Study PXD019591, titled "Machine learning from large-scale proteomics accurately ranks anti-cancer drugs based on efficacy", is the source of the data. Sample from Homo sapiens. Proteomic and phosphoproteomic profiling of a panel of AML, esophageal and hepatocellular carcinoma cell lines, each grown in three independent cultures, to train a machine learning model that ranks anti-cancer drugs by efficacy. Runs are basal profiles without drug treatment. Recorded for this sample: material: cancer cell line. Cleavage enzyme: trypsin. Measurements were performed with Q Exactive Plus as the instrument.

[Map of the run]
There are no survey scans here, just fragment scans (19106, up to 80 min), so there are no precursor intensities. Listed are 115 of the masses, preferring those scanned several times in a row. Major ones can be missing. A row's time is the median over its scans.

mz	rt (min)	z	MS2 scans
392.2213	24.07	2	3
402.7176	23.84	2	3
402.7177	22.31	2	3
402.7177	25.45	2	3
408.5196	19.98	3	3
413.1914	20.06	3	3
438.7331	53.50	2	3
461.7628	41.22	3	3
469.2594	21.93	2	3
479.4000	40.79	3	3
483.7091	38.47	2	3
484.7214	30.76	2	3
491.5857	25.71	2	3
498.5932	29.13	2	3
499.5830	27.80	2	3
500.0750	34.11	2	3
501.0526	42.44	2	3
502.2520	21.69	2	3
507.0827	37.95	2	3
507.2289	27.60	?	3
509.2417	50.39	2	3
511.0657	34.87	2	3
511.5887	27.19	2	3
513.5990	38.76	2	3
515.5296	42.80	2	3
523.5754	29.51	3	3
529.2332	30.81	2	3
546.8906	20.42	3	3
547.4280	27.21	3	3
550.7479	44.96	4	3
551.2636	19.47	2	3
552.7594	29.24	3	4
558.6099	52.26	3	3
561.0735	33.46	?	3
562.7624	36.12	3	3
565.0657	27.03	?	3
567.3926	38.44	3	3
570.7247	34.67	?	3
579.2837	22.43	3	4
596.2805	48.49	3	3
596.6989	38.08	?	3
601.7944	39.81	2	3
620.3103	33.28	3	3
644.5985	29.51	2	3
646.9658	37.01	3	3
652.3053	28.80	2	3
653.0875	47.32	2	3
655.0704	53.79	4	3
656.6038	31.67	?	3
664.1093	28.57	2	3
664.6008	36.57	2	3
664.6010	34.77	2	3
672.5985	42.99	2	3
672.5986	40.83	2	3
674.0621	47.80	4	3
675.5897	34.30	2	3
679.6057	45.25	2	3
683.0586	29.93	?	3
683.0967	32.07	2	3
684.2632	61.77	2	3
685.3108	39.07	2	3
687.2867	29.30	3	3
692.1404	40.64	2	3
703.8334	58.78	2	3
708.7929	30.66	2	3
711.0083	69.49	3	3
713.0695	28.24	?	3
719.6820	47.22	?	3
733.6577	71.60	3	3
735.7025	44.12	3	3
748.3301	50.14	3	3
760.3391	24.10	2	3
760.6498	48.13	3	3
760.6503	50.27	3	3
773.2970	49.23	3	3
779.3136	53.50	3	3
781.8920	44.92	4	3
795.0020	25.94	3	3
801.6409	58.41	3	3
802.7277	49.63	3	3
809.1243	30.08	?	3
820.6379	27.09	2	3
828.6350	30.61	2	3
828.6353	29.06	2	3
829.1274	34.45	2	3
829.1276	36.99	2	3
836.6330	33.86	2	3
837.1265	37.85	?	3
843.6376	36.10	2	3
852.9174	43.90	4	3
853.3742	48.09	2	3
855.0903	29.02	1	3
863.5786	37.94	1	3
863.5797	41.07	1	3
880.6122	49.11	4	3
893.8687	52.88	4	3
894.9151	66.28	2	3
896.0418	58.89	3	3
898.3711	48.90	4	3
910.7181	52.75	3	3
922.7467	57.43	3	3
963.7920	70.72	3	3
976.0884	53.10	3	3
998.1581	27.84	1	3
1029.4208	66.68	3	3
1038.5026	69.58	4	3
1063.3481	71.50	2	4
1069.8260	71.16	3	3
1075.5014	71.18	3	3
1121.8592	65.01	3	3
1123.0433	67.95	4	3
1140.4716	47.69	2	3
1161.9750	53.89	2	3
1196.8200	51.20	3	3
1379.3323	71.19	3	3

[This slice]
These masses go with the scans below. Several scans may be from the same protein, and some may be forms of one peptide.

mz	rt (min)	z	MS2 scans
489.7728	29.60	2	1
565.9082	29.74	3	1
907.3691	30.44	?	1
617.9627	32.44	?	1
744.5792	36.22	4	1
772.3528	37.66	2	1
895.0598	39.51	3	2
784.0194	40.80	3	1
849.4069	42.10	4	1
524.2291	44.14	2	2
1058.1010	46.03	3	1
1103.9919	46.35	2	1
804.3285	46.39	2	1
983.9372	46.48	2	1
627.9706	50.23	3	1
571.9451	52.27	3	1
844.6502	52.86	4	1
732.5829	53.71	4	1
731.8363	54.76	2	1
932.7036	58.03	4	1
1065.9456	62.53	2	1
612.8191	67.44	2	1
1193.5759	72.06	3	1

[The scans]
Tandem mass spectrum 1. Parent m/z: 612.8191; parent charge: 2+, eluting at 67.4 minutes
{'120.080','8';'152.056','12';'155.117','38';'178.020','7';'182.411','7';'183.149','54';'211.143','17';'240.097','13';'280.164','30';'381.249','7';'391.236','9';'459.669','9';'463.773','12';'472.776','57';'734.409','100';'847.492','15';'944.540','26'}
Match: S(ph)LPITIEMLK
Confidence: 90%
Source protein: Phosphatase and actin regulator 4 (PHACTR4, Q8IZ21)
Matched peaks:
y_6: 734.409
y_8++: 472.776
int(LP-CO): 183.149
b_3-H3PO4: 280.164
y_8: 944.540
int(LP): 211.143
y_7: 847.492
y_8-H2O++: 463.773
y_3: 391.236

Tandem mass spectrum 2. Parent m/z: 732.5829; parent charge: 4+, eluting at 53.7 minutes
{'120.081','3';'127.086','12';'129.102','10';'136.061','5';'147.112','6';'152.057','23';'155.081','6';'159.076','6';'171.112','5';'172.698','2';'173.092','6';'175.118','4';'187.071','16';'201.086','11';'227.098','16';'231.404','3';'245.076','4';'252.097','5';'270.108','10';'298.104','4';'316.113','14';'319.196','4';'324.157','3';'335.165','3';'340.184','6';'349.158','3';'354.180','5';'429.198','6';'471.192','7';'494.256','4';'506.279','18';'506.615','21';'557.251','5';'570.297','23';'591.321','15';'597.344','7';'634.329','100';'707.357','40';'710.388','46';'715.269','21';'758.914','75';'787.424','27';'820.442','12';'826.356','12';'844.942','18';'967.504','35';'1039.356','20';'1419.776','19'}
Match: IGEEQS(ph)AEDAEDGPPELLFIHGGHTAK
Confidence: 99%
Source protein: Histone-binding protein RBBP7 (RBBP7, Q16576)
Matched peaks:
y_14++: 758.914
y_13++: 710.388
y_7: 707.357
y_9: 967.504
y_15++: 787.424
y_6: 570.297
y_14+++ M+1: 506.615
b_9: 1039.356
y_13: 1419.776
y_16++: 844.942
y_14+++: 506.279
int(GE): 187.071
int(GEE): 316.113
y_8: 820.442
b_8-H3PO4: 826.356
int(GP-CO): 127.086
int(AE): 201.086
y_1-H2O: 129.102
int(DGP): 270.108
y_11++: 597.344
b_4: 429.198
int(PEL): 340.184
int(GE-CO): 159.076
int(GP): 155.081
int(TA): 173.092
y_1: 147.112
b_5: 557.251
y_7++: 354.180
b_2: 171.112
int(GEE-H2O): 298.104
int(ED): 245.076
y_3: 319.196
int(PPE): 324.157
F immonium: 120.081

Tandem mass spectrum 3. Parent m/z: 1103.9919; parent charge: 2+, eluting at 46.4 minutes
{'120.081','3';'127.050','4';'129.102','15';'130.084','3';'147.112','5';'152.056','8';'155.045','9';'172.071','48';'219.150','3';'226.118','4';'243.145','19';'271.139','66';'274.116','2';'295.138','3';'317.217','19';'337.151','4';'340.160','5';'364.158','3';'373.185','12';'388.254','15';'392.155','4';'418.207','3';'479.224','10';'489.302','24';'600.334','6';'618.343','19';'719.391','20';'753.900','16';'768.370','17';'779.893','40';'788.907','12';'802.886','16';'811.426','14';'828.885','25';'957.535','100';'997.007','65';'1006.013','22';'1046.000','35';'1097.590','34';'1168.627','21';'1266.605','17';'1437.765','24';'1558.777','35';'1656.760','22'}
Match: GNVFSS(ph)PTAAGT(ph)PNKETAGLK
Confidence: 95%
Source protein: Isoform 4 of Caldesmon (CALD1, Q05682-4) (or a close relative)
Matched peaks:
y_9: 957.535
b_3: 271.139
b_2: 172.071
y_11-H3PO4: 1097.590
y_15-H3PO4: 1437.765
y_5: 489.302
y_12-H3PO4: 1168.627
y_15-H3PO4++: 719.391
y_6: 618.343
y_3: 317.217
a_3: 243.145
y_15++: 768.370
y_12: 1266.605
y_16-H3PO4++: 802.886
y_1-H2O: 129.102
y_4: 388.254
b_2-NH3: 155.045
y_6-H2O: 600.334
y_1: 147.112
b_4: 418.207
y_1-NH3: 130.084
F immonium: 120.081

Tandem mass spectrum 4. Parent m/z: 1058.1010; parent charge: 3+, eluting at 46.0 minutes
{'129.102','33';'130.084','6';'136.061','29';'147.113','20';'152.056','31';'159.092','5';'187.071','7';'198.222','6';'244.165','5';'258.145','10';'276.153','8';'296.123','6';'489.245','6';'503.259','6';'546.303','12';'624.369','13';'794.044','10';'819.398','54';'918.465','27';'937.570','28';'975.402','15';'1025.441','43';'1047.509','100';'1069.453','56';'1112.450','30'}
Match: REFITGDVEPTDAESEWHS(ph)ENEEEEK
Confidence: 85%
Source protein: Nucleosome assembly protein 1-like 4 (NAP1L4, Q99733)
Matched peaks:
b_9: 1047.509
b_7: 819.398
prec-H3PO4+++: 1025.441
y_1-H2O: 129.102
y_9-H3PO4: 1112.450
b_8: 918.465
y_1: 147.113
b_4: 546.303
y_2-H2O: 258.145
y_2: 276.153
int(DA): 187.071
y_1-NH3: 130.084
W immonium: 159.092

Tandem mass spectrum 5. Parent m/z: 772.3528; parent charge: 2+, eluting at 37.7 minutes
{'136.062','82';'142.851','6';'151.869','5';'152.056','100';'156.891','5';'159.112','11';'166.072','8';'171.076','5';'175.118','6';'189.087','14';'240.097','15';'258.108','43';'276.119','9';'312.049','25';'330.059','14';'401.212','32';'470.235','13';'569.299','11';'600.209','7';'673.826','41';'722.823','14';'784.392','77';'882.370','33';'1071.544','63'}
Match: TSSVSSISQVS(ph)PER
Confidence: 99%
Source protein: Phosphatidylinositol 4-kinase alpha (PI4KA, P42356)
Matched peaks:
y_7-H3PO4: 784.392
y_10-H3PO4: 1071.544
b_3-H2O: 258.108
y_7: 882.370
y_3: 401.212
b_2: 189.087
y_4-H3PO4: 470.235
y_5-H3PO4: 569.299
b_3: 276.119
y_1: 175.118
b_2-H2O: 171.076

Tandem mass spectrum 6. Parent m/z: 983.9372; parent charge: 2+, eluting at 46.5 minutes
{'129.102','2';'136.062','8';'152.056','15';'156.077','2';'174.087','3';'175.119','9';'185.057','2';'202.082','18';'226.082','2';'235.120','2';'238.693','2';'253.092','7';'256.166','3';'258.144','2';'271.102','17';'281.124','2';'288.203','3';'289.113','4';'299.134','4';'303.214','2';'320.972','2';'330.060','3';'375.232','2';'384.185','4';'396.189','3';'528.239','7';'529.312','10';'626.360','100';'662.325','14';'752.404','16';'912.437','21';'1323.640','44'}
Match: NSSLGSPSNLC(cam)GS(ph)PPGSIR
Confidence: 99%
Source protein: RING finger protein unkempt homolog (UNK, Q9C0B0)
Matched peaks:
y_6: 626.360
y_13-H3PO4: 1323.640
y_9-H3PO4: 912.437
b_2: 202.082
b_3-H2O: 271.102
y_8-H3PO4: 752.404
y_13-H3PO4++: 662.325
y_5: 529.312
y_1: 175.119
b_6-H2O: 528.239
b_4-H2O: 384.185
int(PSN): 299.134
b_3: 289.113
a_2: 174.087
y_2: 288.203
b_2-NH3: 185.057
y_3: 375.232
int(PSN-H2O): 281.124
int(SLG): 258.144

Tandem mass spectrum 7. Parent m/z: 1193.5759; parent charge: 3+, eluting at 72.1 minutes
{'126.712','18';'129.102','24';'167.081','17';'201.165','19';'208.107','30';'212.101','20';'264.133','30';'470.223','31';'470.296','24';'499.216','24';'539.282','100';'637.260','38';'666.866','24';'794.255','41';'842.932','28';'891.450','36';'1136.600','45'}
Match: KILDPNTGEPAPVLSS(ph)PPPADVSTFLAFPS(ph)PEK
Confidence: 45%
Lower-ranked matches: KILDPNTGEPAPVLS(ph)SPPPADVSTFLAFPS(ph)PEK - 10%
The fragments leave the site open.
Source protein: Ran GTPase-activating protein 1 (RANGAP1, P46060), if the peptide is right
Matched peaks, taking the likeliest candidate:
y_5-H3PO4: 539.282
b_11: 1136.600
y_5: 637.260
y_17-H3PO4++: 891.450
int(PADVS): 470.223
y_16-H3PO4++: 842.932
b_13++: 666.866
b_4: 470.296
int(PNTGE): 499.216
y_1-H2O: 129.102
int(PN): 212.101

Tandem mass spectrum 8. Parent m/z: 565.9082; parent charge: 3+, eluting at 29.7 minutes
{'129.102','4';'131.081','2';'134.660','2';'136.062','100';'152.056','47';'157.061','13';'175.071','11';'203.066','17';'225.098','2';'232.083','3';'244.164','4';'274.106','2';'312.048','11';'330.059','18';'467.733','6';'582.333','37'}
Match: SDATNYASHS(ph)PPVNR
Confidence: 40%
Lower-ranked matches: SDATNYAS(ph)HSPPVNR - 10%; SDATNY(ph)ASHSPPVNR - 5%
The fragments leave the site open.
Source protein: AMSH-like protease (STAMBPL1, Q96FJ0), if the peptide is right
Matched peaks, taking the likeliest candidate:
y_5: 582.333
b_2: 203.066
a_2: 175.071
b_3: 274.106

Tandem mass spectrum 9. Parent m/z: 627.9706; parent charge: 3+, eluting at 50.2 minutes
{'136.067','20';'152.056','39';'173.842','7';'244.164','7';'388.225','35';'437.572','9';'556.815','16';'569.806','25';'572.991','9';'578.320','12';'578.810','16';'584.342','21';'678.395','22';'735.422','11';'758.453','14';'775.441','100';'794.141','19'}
Match: (ac)-TSESTS(ph)PPVVPPLHSPK
Confidence: 55%
Lower-ranked matches: (ac)-TSES(ph)TSPPVVPPLHSPK - 10%; (ac)-TS(ph)ESTSPPVVPPLHSPK - 10%; (ac)-TSEST(ph)SPPVVPPLHSPK - 5%
The fragments leave the site open.
Source protein: Cold shock domain-containing protein C2 (CSDC2, Q9Y534)
Matched peaks, taking the likeliest candidate:
y_7: 775.441
y_7++: 388.225
y_6: 678.395
y_11++: 584.342
y_2: 244.164

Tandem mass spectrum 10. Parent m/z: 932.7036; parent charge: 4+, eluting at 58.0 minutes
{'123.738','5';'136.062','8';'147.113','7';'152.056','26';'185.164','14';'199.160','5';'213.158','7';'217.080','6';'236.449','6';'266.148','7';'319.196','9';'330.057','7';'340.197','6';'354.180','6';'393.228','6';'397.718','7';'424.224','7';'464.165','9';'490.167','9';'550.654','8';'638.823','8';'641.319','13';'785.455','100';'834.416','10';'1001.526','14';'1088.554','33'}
Match: LVSPPASAAASSPSSSPS(ph)PQPVSELDLSSEPQQLTAK
Confidence: 10%
Lower-ranked matches: LVSPPASAAASS(ph)PSSSPSPQPVSELDLSSEPQQLTAK - 10%; LVSPPASAAASSPSSS(ph)PSPQPVSELDLSSEPQQLTAK - 10%; LVS(ph)PPASAAASSPSSSPSPQPVSELDLSSEPQQLTAK - 10%
The fragments leave the site open.
Source protein: Isoform 3 of Protein LSM14 homolog B (LSM14B, Q9BX40-3) (or a close relative), if the peptide is right
Matched peaks, taking the likeliest candidate:
y_7: 785.455
y_10: 1088.554
y_9: 1001.526
a_2: 185.164
int(PS(ph)PQ): 490.167
y_3: 319.196
int(PPA): 266.148
b_2: 213.158
y_1: 147.113
y_7++: 393.228
int(SE): 217.080

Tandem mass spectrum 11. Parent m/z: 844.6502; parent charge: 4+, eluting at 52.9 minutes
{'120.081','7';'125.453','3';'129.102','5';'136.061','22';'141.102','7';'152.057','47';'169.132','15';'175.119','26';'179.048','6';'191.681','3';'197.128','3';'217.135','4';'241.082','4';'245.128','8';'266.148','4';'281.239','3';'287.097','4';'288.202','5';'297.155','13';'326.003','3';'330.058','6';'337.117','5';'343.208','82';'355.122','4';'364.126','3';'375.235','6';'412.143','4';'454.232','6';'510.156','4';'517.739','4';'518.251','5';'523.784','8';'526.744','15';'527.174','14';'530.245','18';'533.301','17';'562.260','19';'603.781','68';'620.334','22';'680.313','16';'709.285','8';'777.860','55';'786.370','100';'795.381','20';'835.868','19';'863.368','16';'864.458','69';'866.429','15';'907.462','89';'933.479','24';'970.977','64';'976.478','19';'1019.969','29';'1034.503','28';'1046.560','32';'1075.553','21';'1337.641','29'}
Match: FPVPHNGSSEATLPAQMSTLHVS(ph)PPPSADPAR
Confidence: 90%
Source protein: PDZ and LIM domain protein 4 (PDLIM4, P50479)
Matched peaks:
y_9: 907.462
y_3: 343.208
b_12-H2O++: 603.781
y_19-H3PO4++: 970.977
b_13: 1337.641
y_19++: 1019.969
y_1: 175.119
y_11-H3PO4: 1075.553
b_11++: 562.260
y_10-H3PO4: 976.478
y_19+++: 680.313
b_10++: 526.744
int(PV-CO): 169.132
int(PAQ): 297.155
b_2: 245.128
F immonium: 120.081
y_9++: 454.232
a_2: 217.135
b_10-H2O++: 517.739
int(VS(ph)P): 364.126
int(PV): 197.128

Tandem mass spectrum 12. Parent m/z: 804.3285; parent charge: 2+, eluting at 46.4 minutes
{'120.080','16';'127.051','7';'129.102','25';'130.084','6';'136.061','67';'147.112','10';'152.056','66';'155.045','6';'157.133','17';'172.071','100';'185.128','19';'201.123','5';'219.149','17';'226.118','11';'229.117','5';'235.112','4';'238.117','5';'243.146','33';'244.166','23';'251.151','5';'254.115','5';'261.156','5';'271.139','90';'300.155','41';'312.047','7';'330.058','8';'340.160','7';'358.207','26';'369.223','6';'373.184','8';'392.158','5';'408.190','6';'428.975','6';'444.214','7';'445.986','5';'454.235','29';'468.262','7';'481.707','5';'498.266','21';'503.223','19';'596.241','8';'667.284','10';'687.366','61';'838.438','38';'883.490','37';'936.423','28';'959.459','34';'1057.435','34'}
Relative to scan 3, this peptide measures about 599.33 Da lighter. The peaks in common include that scan's b_2, b_3 and y_1. Moved by the same mass: that scan's y_9 to 358.207 (y_3 here), y_12 to 667.284 (y_6 here).
Match: GNVFSS(ph)PTAAGT(ph)PNK
Confidence: 95%
Lower-ranked matches: GNVFS(ph)SPTAAGT(ph)PNK - 5%
The fragments leave the site open.
Source protein: Isoform 4 of Caldesmon (CALD1, Q05682-4) (or a close relative)
Matched peaks, taking the likeliest candidate:
b_2: 172.071
b_3: 271.139
y_9-H3PO4: 838.438
a_3: 243.146
y_9: 936.423
y_3: 358.207
y_1-H2O: 129.102
y_5-H3PO4: 498.266
y_10-H3PO4++: 503.223
F immonium: 120.080
y_6: 667.284
y_1: 147.112
y_5: 596.241
b_2-NH3: 155.045
y_1-NH3: 130.084
y_2: 261.156
b_3-NH3: 254.115

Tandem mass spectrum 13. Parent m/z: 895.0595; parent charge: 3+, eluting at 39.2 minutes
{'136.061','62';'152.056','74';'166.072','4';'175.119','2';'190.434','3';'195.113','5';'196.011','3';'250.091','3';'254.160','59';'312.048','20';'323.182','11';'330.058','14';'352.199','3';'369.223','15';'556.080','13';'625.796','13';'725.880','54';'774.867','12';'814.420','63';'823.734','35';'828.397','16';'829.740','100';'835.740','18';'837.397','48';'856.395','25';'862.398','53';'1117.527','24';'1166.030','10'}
Match: RPS(ph)GTGTGPEDGRPSLGS(ph)PYGQPPR
Confidence: 60%
Lower-ranked matches: RPSGT(ph)GTGPEDGRPSLGS(ph)PYGQPPR - 15%; RPSGTGT(ph)GPEDGRPSLGS(ph)PYGQPPR - 10%
The fragments leave the site open.
Source protein: PDZ and LIM domain protein 4 (PDLIM4, P50479)
Matched peaks, taking the likeliest candidate:
y_7: 814.420
b_2: 254.160
y_14-H3PO4++: 725.880
prec-H3PO4+++: 862.398
y_3: 369.223
b_13-H3PO4++: 625.796
y_14++: 774.867
b_3-H3PO4: 323.182
y_3-NH3: 352.199
y_1: 175.119

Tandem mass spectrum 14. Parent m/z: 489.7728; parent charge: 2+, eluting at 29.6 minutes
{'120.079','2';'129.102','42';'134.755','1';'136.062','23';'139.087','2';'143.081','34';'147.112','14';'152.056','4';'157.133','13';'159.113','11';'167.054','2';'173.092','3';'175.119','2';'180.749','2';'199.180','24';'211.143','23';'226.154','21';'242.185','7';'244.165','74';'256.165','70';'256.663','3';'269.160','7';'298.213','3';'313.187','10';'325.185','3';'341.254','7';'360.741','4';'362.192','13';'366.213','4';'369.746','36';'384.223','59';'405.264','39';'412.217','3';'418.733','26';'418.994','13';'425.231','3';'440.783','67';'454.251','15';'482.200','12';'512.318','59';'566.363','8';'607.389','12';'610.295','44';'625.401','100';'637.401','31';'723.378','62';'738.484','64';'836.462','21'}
Match: AALLKAS(ph)PK
Confidence: 99%
Source protein: Large ribosomal subunit protein eL14 (RPL14, P50914)
Matched peaks:
y_6-H3PO4: 625.401
y_2: 244.165
b_3: 256.165
prec-H3PO4++: 440.783
y_7-H3PO4: 738.484
y_6: 723.378
y_4-H3PO4: 384.223
y_5-H3PO4: 512.318
y_5: 610.295
y_1-H2O: 129.102
y_8-H3PO4++: 405.264
y_7-H3PO4++: 369.746
b_2: 143.081
b_7-H3PO4: 637.401
y_7++: 418.733
y_2-H2O: 226.154
y_7: 836.462
y_8++: 454.251
y_1: 147.112
y_6++: 362.192
y_4: 482.200
y_3-H3PO4: 313.187
int(LK): 242.185
y_5-H3PO4++: 256.663
int(ALL): 298.213

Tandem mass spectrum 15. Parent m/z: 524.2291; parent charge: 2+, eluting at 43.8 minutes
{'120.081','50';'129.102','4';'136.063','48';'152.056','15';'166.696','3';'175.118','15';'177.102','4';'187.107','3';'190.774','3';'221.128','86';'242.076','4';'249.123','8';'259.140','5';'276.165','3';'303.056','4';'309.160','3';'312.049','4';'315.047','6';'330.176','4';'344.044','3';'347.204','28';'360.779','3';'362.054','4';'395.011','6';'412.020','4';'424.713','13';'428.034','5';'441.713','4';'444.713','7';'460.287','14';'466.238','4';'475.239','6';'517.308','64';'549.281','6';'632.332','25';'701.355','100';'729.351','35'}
Match: TFS(ph)DGLATR
Confidence: 99%
Source protein: Pleckstrin homology-like domain family B member 1 (PHLDB1, Q86UU1)
Matched peaks:
y_7-H3PO4: 701.355
a_2: 221.128
y_5: 517.308
F immonium: 120.081
y_3: 347.204
y_6: 632.332
y_1: 175.118
y_4: 460.287
y_8-H3PO4++: 424.713
b_2: 249.123
prec-H3PO4++: 475.239
y_2-NH3: 259.140
y_3-NH3: 330.176
y_2: 276.165

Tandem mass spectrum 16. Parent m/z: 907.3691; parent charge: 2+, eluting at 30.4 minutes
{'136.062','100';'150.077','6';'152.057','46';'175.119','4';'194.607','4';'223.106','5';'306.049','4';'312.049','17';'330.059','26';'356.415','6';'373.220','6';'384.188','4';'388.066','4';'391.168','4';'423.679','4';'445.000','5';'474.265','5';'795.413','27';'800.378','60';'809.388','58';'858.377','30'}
Match: SYIS(ph)PHSS(ph)PSHTPTR
Confidence: 30%
Lower-ranked matches: S(ph)YISPHSS(ph)PSHTPTR - 15%; SYIS(ph)PHS(ph)SPSHTPTR - 10%; S(ph)YIS(ph)PHSSPSHTPTR - 10%
The fragments leave the site open.
Source protein: Autophagy-related protein 2 homolog B (ATG2B, Q96BY7), if the peptide is right
Matched peaks, taking the likeliest candidate:
prec-H3PO4++: 858.377
y_7: 795.413
y_3: 373.220
a_2: 223.106
y_4: 474.265
y_1: 175.119

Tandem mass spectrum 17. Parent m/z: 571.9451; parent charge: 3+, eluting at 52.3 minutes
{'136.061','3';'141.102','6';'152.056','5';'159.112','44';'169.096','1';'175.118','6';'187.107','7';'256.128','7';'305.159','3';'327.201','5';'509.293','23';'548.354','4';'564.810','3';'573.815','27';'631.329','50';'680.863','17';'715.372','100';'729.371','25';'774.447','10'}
Match: SVS(ph)VDESRPELIFR
Confidence: 99%
Source protein: Autophagy-related protein 2 homolog B (ATG2B, Q96BY7)
Matched peaks:
y_12-H3PO4++: 715.372
y_10++: 631.329
a_2: 159.112
y_9++: 573.815
y_8++: 509.293
y_11++: 680.863
y_6: 774.447
b_2: 187.107
b_3-H3PO4: 256.128
y_1: 175.118
y_4: 548.354
y_2-NH3: 305.159
y_9-H2O++: 564.810
b_2-H2O: 169.096

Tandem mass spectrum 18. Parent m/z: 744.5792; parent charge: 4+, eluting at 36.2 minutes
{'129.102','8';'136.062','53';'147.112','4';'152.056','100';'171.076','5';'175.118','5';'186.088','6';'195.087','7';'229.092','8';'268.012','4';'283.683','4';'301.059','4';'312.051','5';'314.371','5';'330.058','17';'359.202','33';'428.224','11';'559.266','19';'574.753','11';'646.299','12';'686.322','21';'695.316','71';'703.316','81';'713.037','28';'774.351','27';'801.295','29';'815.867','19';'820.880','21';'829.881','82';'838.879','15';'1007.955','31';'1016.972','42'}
Match: ESSAAQAGSHATHPGTSVLEGGAAGSMS(ph)PSR
Confidence: 90%
Source protein: NHS-like protein 1 (NHSL1, Q5SYE7)
Matched peaks:
b_18-H2O++: 829.881
y_7-H3PO4: 703.316
b_15++: 695.316
b_22++: 1016.972
y_3: 359.202
b_22-H2O++: 1007.955
y_7: 801.295
y_8-H3PO4: 774.351
y_5-H3PO4: 559.266
b_18++: 838.879
y_6-H3PO4: 646.299
y_4-H3PO4: 428.224
int(GGA): 186.088
y_1: 175.118

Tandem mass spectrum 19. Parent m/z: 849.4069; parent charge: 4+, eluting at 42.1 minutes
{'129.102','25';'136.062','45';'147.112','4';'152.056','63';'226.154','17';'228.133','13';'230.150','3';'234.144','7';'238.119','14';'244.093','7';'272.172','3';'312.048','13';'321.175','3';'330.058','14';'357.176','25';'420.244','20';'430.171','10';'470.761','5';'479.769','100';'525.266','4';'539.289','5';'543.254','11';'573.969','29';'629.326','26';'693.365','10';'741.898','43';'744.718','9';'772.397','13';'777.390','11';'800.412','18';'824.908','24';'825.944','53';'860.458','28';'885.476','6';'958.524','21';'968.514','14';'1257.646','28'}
Match: INEWLTKT(ph)PDGNKS(ph)PAPKPSDLRPGDVSSK
Confidence: 80%
Lower-ranked matches: INEWLT(ph)KTPDGNKS(ph)PAPKPSDLRPGDVSSK - 20%
The fragments leave the site open.
Source protein: Isoform 4 of Caldesmon (CALD1, Q05682-4) (or a close relative)
Matched peaks, taking the likeliest candidate:
y_9++: 479.769
y_16++: 825.944
y_14++: 741.898
y_12: 1257.646
y_17-H3PO4++: 860.458
y_12++: 629.326
b_3: 357.176
y_1-H2O: 129.102
prec-H3PO4++++: 824.908
y_9: 958.524
y_4: 420.244
int(PK): 226.154
b_8-H3PO4: 968.514
b_2: 228.133
b_4: 543.254
y_13++: 693.365
int(NEW): 430.171
y_2: 234.144
int(NE): 244.093
b_7: 885.476
y_9-H2O++: 470.761
int(PKPSD): 525.266
y_1: 147.112
int(TK): 230.150
y_3: 321.175

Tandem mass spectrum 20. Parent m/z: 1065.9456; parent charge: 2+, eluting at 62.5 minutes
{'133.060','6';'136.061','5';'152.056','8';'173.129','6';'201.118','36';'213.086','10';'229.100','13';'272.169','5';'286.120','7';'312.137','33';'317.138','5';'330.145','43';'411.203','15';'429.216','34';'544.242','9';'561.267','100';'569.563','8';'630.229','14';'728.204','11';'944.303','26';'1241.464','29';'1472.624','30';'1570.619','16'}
Match: RC(cam)S(ph)EDFSPLSPDVPMTVN
Confidence: 50%
Lower-ranked matches: RC(cam)SEDFS(ph)PLSPDVPMTVN - 10%
The fragments leave the site open.
Source protein: Zinc finger FYVE domain-containing protein 16 (ZFYVE16, Q7Z3T8), if the peptide is right
Matched peaks, taking the likeliest candidate:
y_5: 561.267
int(PMT): 330.145
int(VPMT): 429.216
int(PMT-H2O): 312.137
b_10-H2O: 1241.464
b_13: 1570.619
b_5-H3PO4: 630.229
int(PM): 229.100
b_5: 728.204
int(PD): 213.086
y_5-NH3: 544.242
y_1: 133.060
b_2: 317.138

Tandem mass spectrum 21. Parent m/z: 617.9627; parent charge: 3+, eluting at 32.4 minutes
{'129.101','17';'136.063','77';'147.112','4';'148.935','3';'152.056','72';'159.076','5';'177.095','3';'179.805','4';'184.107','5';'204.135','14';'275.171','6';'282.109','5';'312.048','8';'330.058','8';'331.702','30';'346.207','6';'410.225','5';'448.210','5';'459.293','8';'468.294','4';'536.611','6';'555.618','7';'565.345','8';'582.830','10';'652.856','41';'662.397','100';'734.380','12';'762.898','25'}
Match: AGTGYAS(ph)PDRTHVLAAGK
Confidence: 95%
Source protein: WD repeat-containing protein 62 (WDR62, O43379)
Matched peaks:
y_13-H3PO4++: 652.856
y_15-H3PO4++: 762.898
y_1-H2O: 129.101
y_2: 204.135
y_14-H3PO4++: 734.380
y_11++: 582.830
y_5: 459.293
y_4: 346.207
y_3: 275.171
y_1: 147.112

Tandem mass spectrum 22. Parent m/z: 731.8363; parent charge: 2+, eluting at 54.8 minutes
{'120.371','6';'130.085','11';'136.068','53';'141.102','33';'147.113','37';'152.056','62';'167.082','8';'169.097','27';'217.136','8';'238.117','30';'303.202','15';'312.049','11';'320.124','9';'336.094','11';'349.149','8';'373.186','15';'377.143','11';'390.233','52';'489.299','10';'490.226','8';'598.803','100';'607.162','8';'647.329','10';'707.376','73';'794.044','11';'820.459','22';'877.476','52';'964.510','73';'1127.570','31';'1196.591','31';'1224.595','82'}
Match: APS(ph)YSGLSMVSGVK
Confidence: 99%
Source protein: Spastin (SPAST, Q9UBP0)
Matched peaks:
y_12-H3PO4++: 598.803
y_10: 964.510
y_7: 707.376
y_4: 390.233
y_9: 877.476
y_1: 147.113
a_2: 141.102
y_12-H3PO4: 1196.591
y_11: 1127.570
b_3-H3PO4: 238.117
b_2: 169.097
y_8: 820.459
y_3: 303.202
y_1-NH3: 130.085
b_3: 336.094
y_5: 489.299
y_13-H3PO4++: 647.329

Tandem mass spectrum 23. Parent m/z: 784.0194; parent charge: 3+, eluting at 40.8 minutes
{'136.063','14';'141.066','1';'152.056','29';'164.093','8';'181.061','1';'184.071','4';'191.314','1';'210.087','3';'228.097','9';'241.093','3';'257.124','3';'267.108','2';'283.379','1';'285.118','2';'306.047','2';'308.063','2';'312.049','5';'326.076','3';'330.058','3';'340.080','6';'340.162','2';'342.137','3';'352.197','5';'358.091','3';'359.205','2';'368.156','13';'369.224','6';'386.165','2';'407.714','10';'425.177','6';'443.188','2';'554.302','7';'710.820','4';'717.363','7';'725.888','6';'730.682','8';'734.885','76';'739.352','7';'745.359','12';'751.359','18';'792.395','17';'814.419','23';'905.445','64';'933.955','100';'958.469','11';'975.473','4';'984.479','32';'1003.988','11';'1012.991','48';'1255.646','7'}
Match: S(ph)GTGTGPEDGRPSLGSPYGQPPR
Confidence: 85%
Lower-ranked matches: SGT(ph)GTGPEDGRPSLGSPYGQPPR - 10%
The fragments leave the site open.
Source protein: PDZ and LIM domain protein 4 (PDLIM4, P50479)
Matched peaks, taking the likeliest candidate:
y_18++: 933.955
y_14++: 734.885
y_17++: 905.445
y_20++: 1012.991
y_19++: 984.479
y_7: 814.419
prec-H3PO4+++: 751.359
y_15++: 792.395
y_9: 958.469
y_20-H2O++: 1003.988
y_7++: 407.714
b_3-H3PO4: 228.097
y_12: 1255.646
y_5: 554.302
y_6: 717.363
y_3: 369.224
y_3-NH3: 352.197
y_19-H2O++: 975.473
b_3: 326.076
b_3-H2O: 308.063
b_6-H3PO4: 443.188
b_5-H3PO4: 386.165
b_4-H3PO4: 285.118

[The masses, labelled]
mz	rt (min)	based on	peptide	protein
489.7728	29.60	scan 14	AALLKAS(ph)PK	RPL14
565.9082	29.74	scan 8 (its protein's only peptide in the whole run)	SDATNYASHS(ph)PPVNR (only a guess)	STAMBPL1, if the peptide is right (rests on one peptide)
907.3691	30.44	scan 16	SYIS(ph)PHSS(ph)PSHTPTR (only a guess)	ATG2B, if the peptide is right
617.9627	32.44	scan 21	AGTGYAS(ph)PDRTHVLAAGK	WDR62
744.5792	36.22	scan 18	ESSAAQAGSHATHPGTSVLEGGAAGSMS(ph)PSR	NHSL1
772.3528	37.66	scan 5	TSSVSSISQVS(ph)PER	PI4KA
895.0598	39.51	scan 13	RPS(ph)GTGTGPEDGRPSLGS(ph)PYGQPPR (site uncertain)	PDLIM4
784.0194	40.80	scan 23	S(ph)GTGTGPEDGRPSLGSPYGQPPR (site uncertain)	PDLIM4
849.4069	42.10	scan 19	INEWLTKT(ph)PDGNKS(ph)PAPKPSDLRPGDVSSK (site uncertain)	CALD1 (or a close relative)
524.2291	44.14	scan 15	TFS(ph)DGLATR	PHLDB1
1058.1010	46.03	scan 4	REFITGDVEPTDAESEWHS(ph)ENEEEEK	NAP1L4
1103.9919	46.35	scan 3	GNVFSS(ph)PTAAGT(ph)PNKETAGLK	CALD1 (or a close relative)
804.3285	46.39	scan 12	GNVFSS(ph)PTAAGT(ph)PNK (site uncertain)	CALD1 (or a close relative)
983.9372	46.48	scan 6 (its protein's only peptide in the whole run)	NSSLGSPSNLC(cam)GS(ph)PPGSIR	UNK (rests on one peptide)
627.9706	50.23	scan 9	(ac)-TSESTS(ph)PPVVPPLHSPK (site uncertain)	CSDC2
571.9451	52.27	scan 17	SVS(ph)VDESRPELIFR	ATG2B
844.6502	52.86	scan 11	FPVPHNGSSEATLPAQMSTLHVS(ph)PPPSADPAR	PDLIM4
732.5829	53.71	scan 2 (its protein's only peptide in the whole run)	IGEEQS(ph)AEDAEDGPPELLFIHGGHTAK	RBBP7 (rests on one peptide)
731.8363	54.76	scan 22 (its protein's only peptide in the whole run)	APS(ph)YSGLSMVSGVK	SPAST (rests on one peptide)
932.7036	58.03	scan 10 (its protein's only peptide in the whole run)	LVSPPASAAASSPSSSPS(ph)PQPVSELDLSSEPQQLTAK (only a guess)	LSM14B (or a close relative), if the peptide is right (rests on one peptide)
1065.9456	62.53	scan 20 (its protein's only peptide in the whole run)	RC(cam)S(ph)EDFSPLSPDVPMTVN (uncertain)	ZFYVE16, if the peptide is right (rests on one peptide)
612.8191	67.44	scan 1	S(ph)LPITIEMLK	PHACTR4
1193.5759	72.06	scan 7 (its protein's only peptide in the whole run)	KILDPNTGEPAPVLSS(ph)PPPADVSTFLAFPS(ph)PEK (only a guess)	RANGAP1, if the peptide is right (rests on one peptide)

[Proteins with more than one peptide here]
- Scans 3, 12 and 19: 3 peptides of Isoform 4 of Caldesmon (CALD1, Q05682-4). These scans cover residues 464-484 and 491-520 of its 538 residues. Each could also come from a close relative.
- Scans 11, 13 and 23: 3 peptides of PDZ and LIM domain protein 4 (PDLIM4, P50479). These scans cover residues 118-174 of its 330 residues.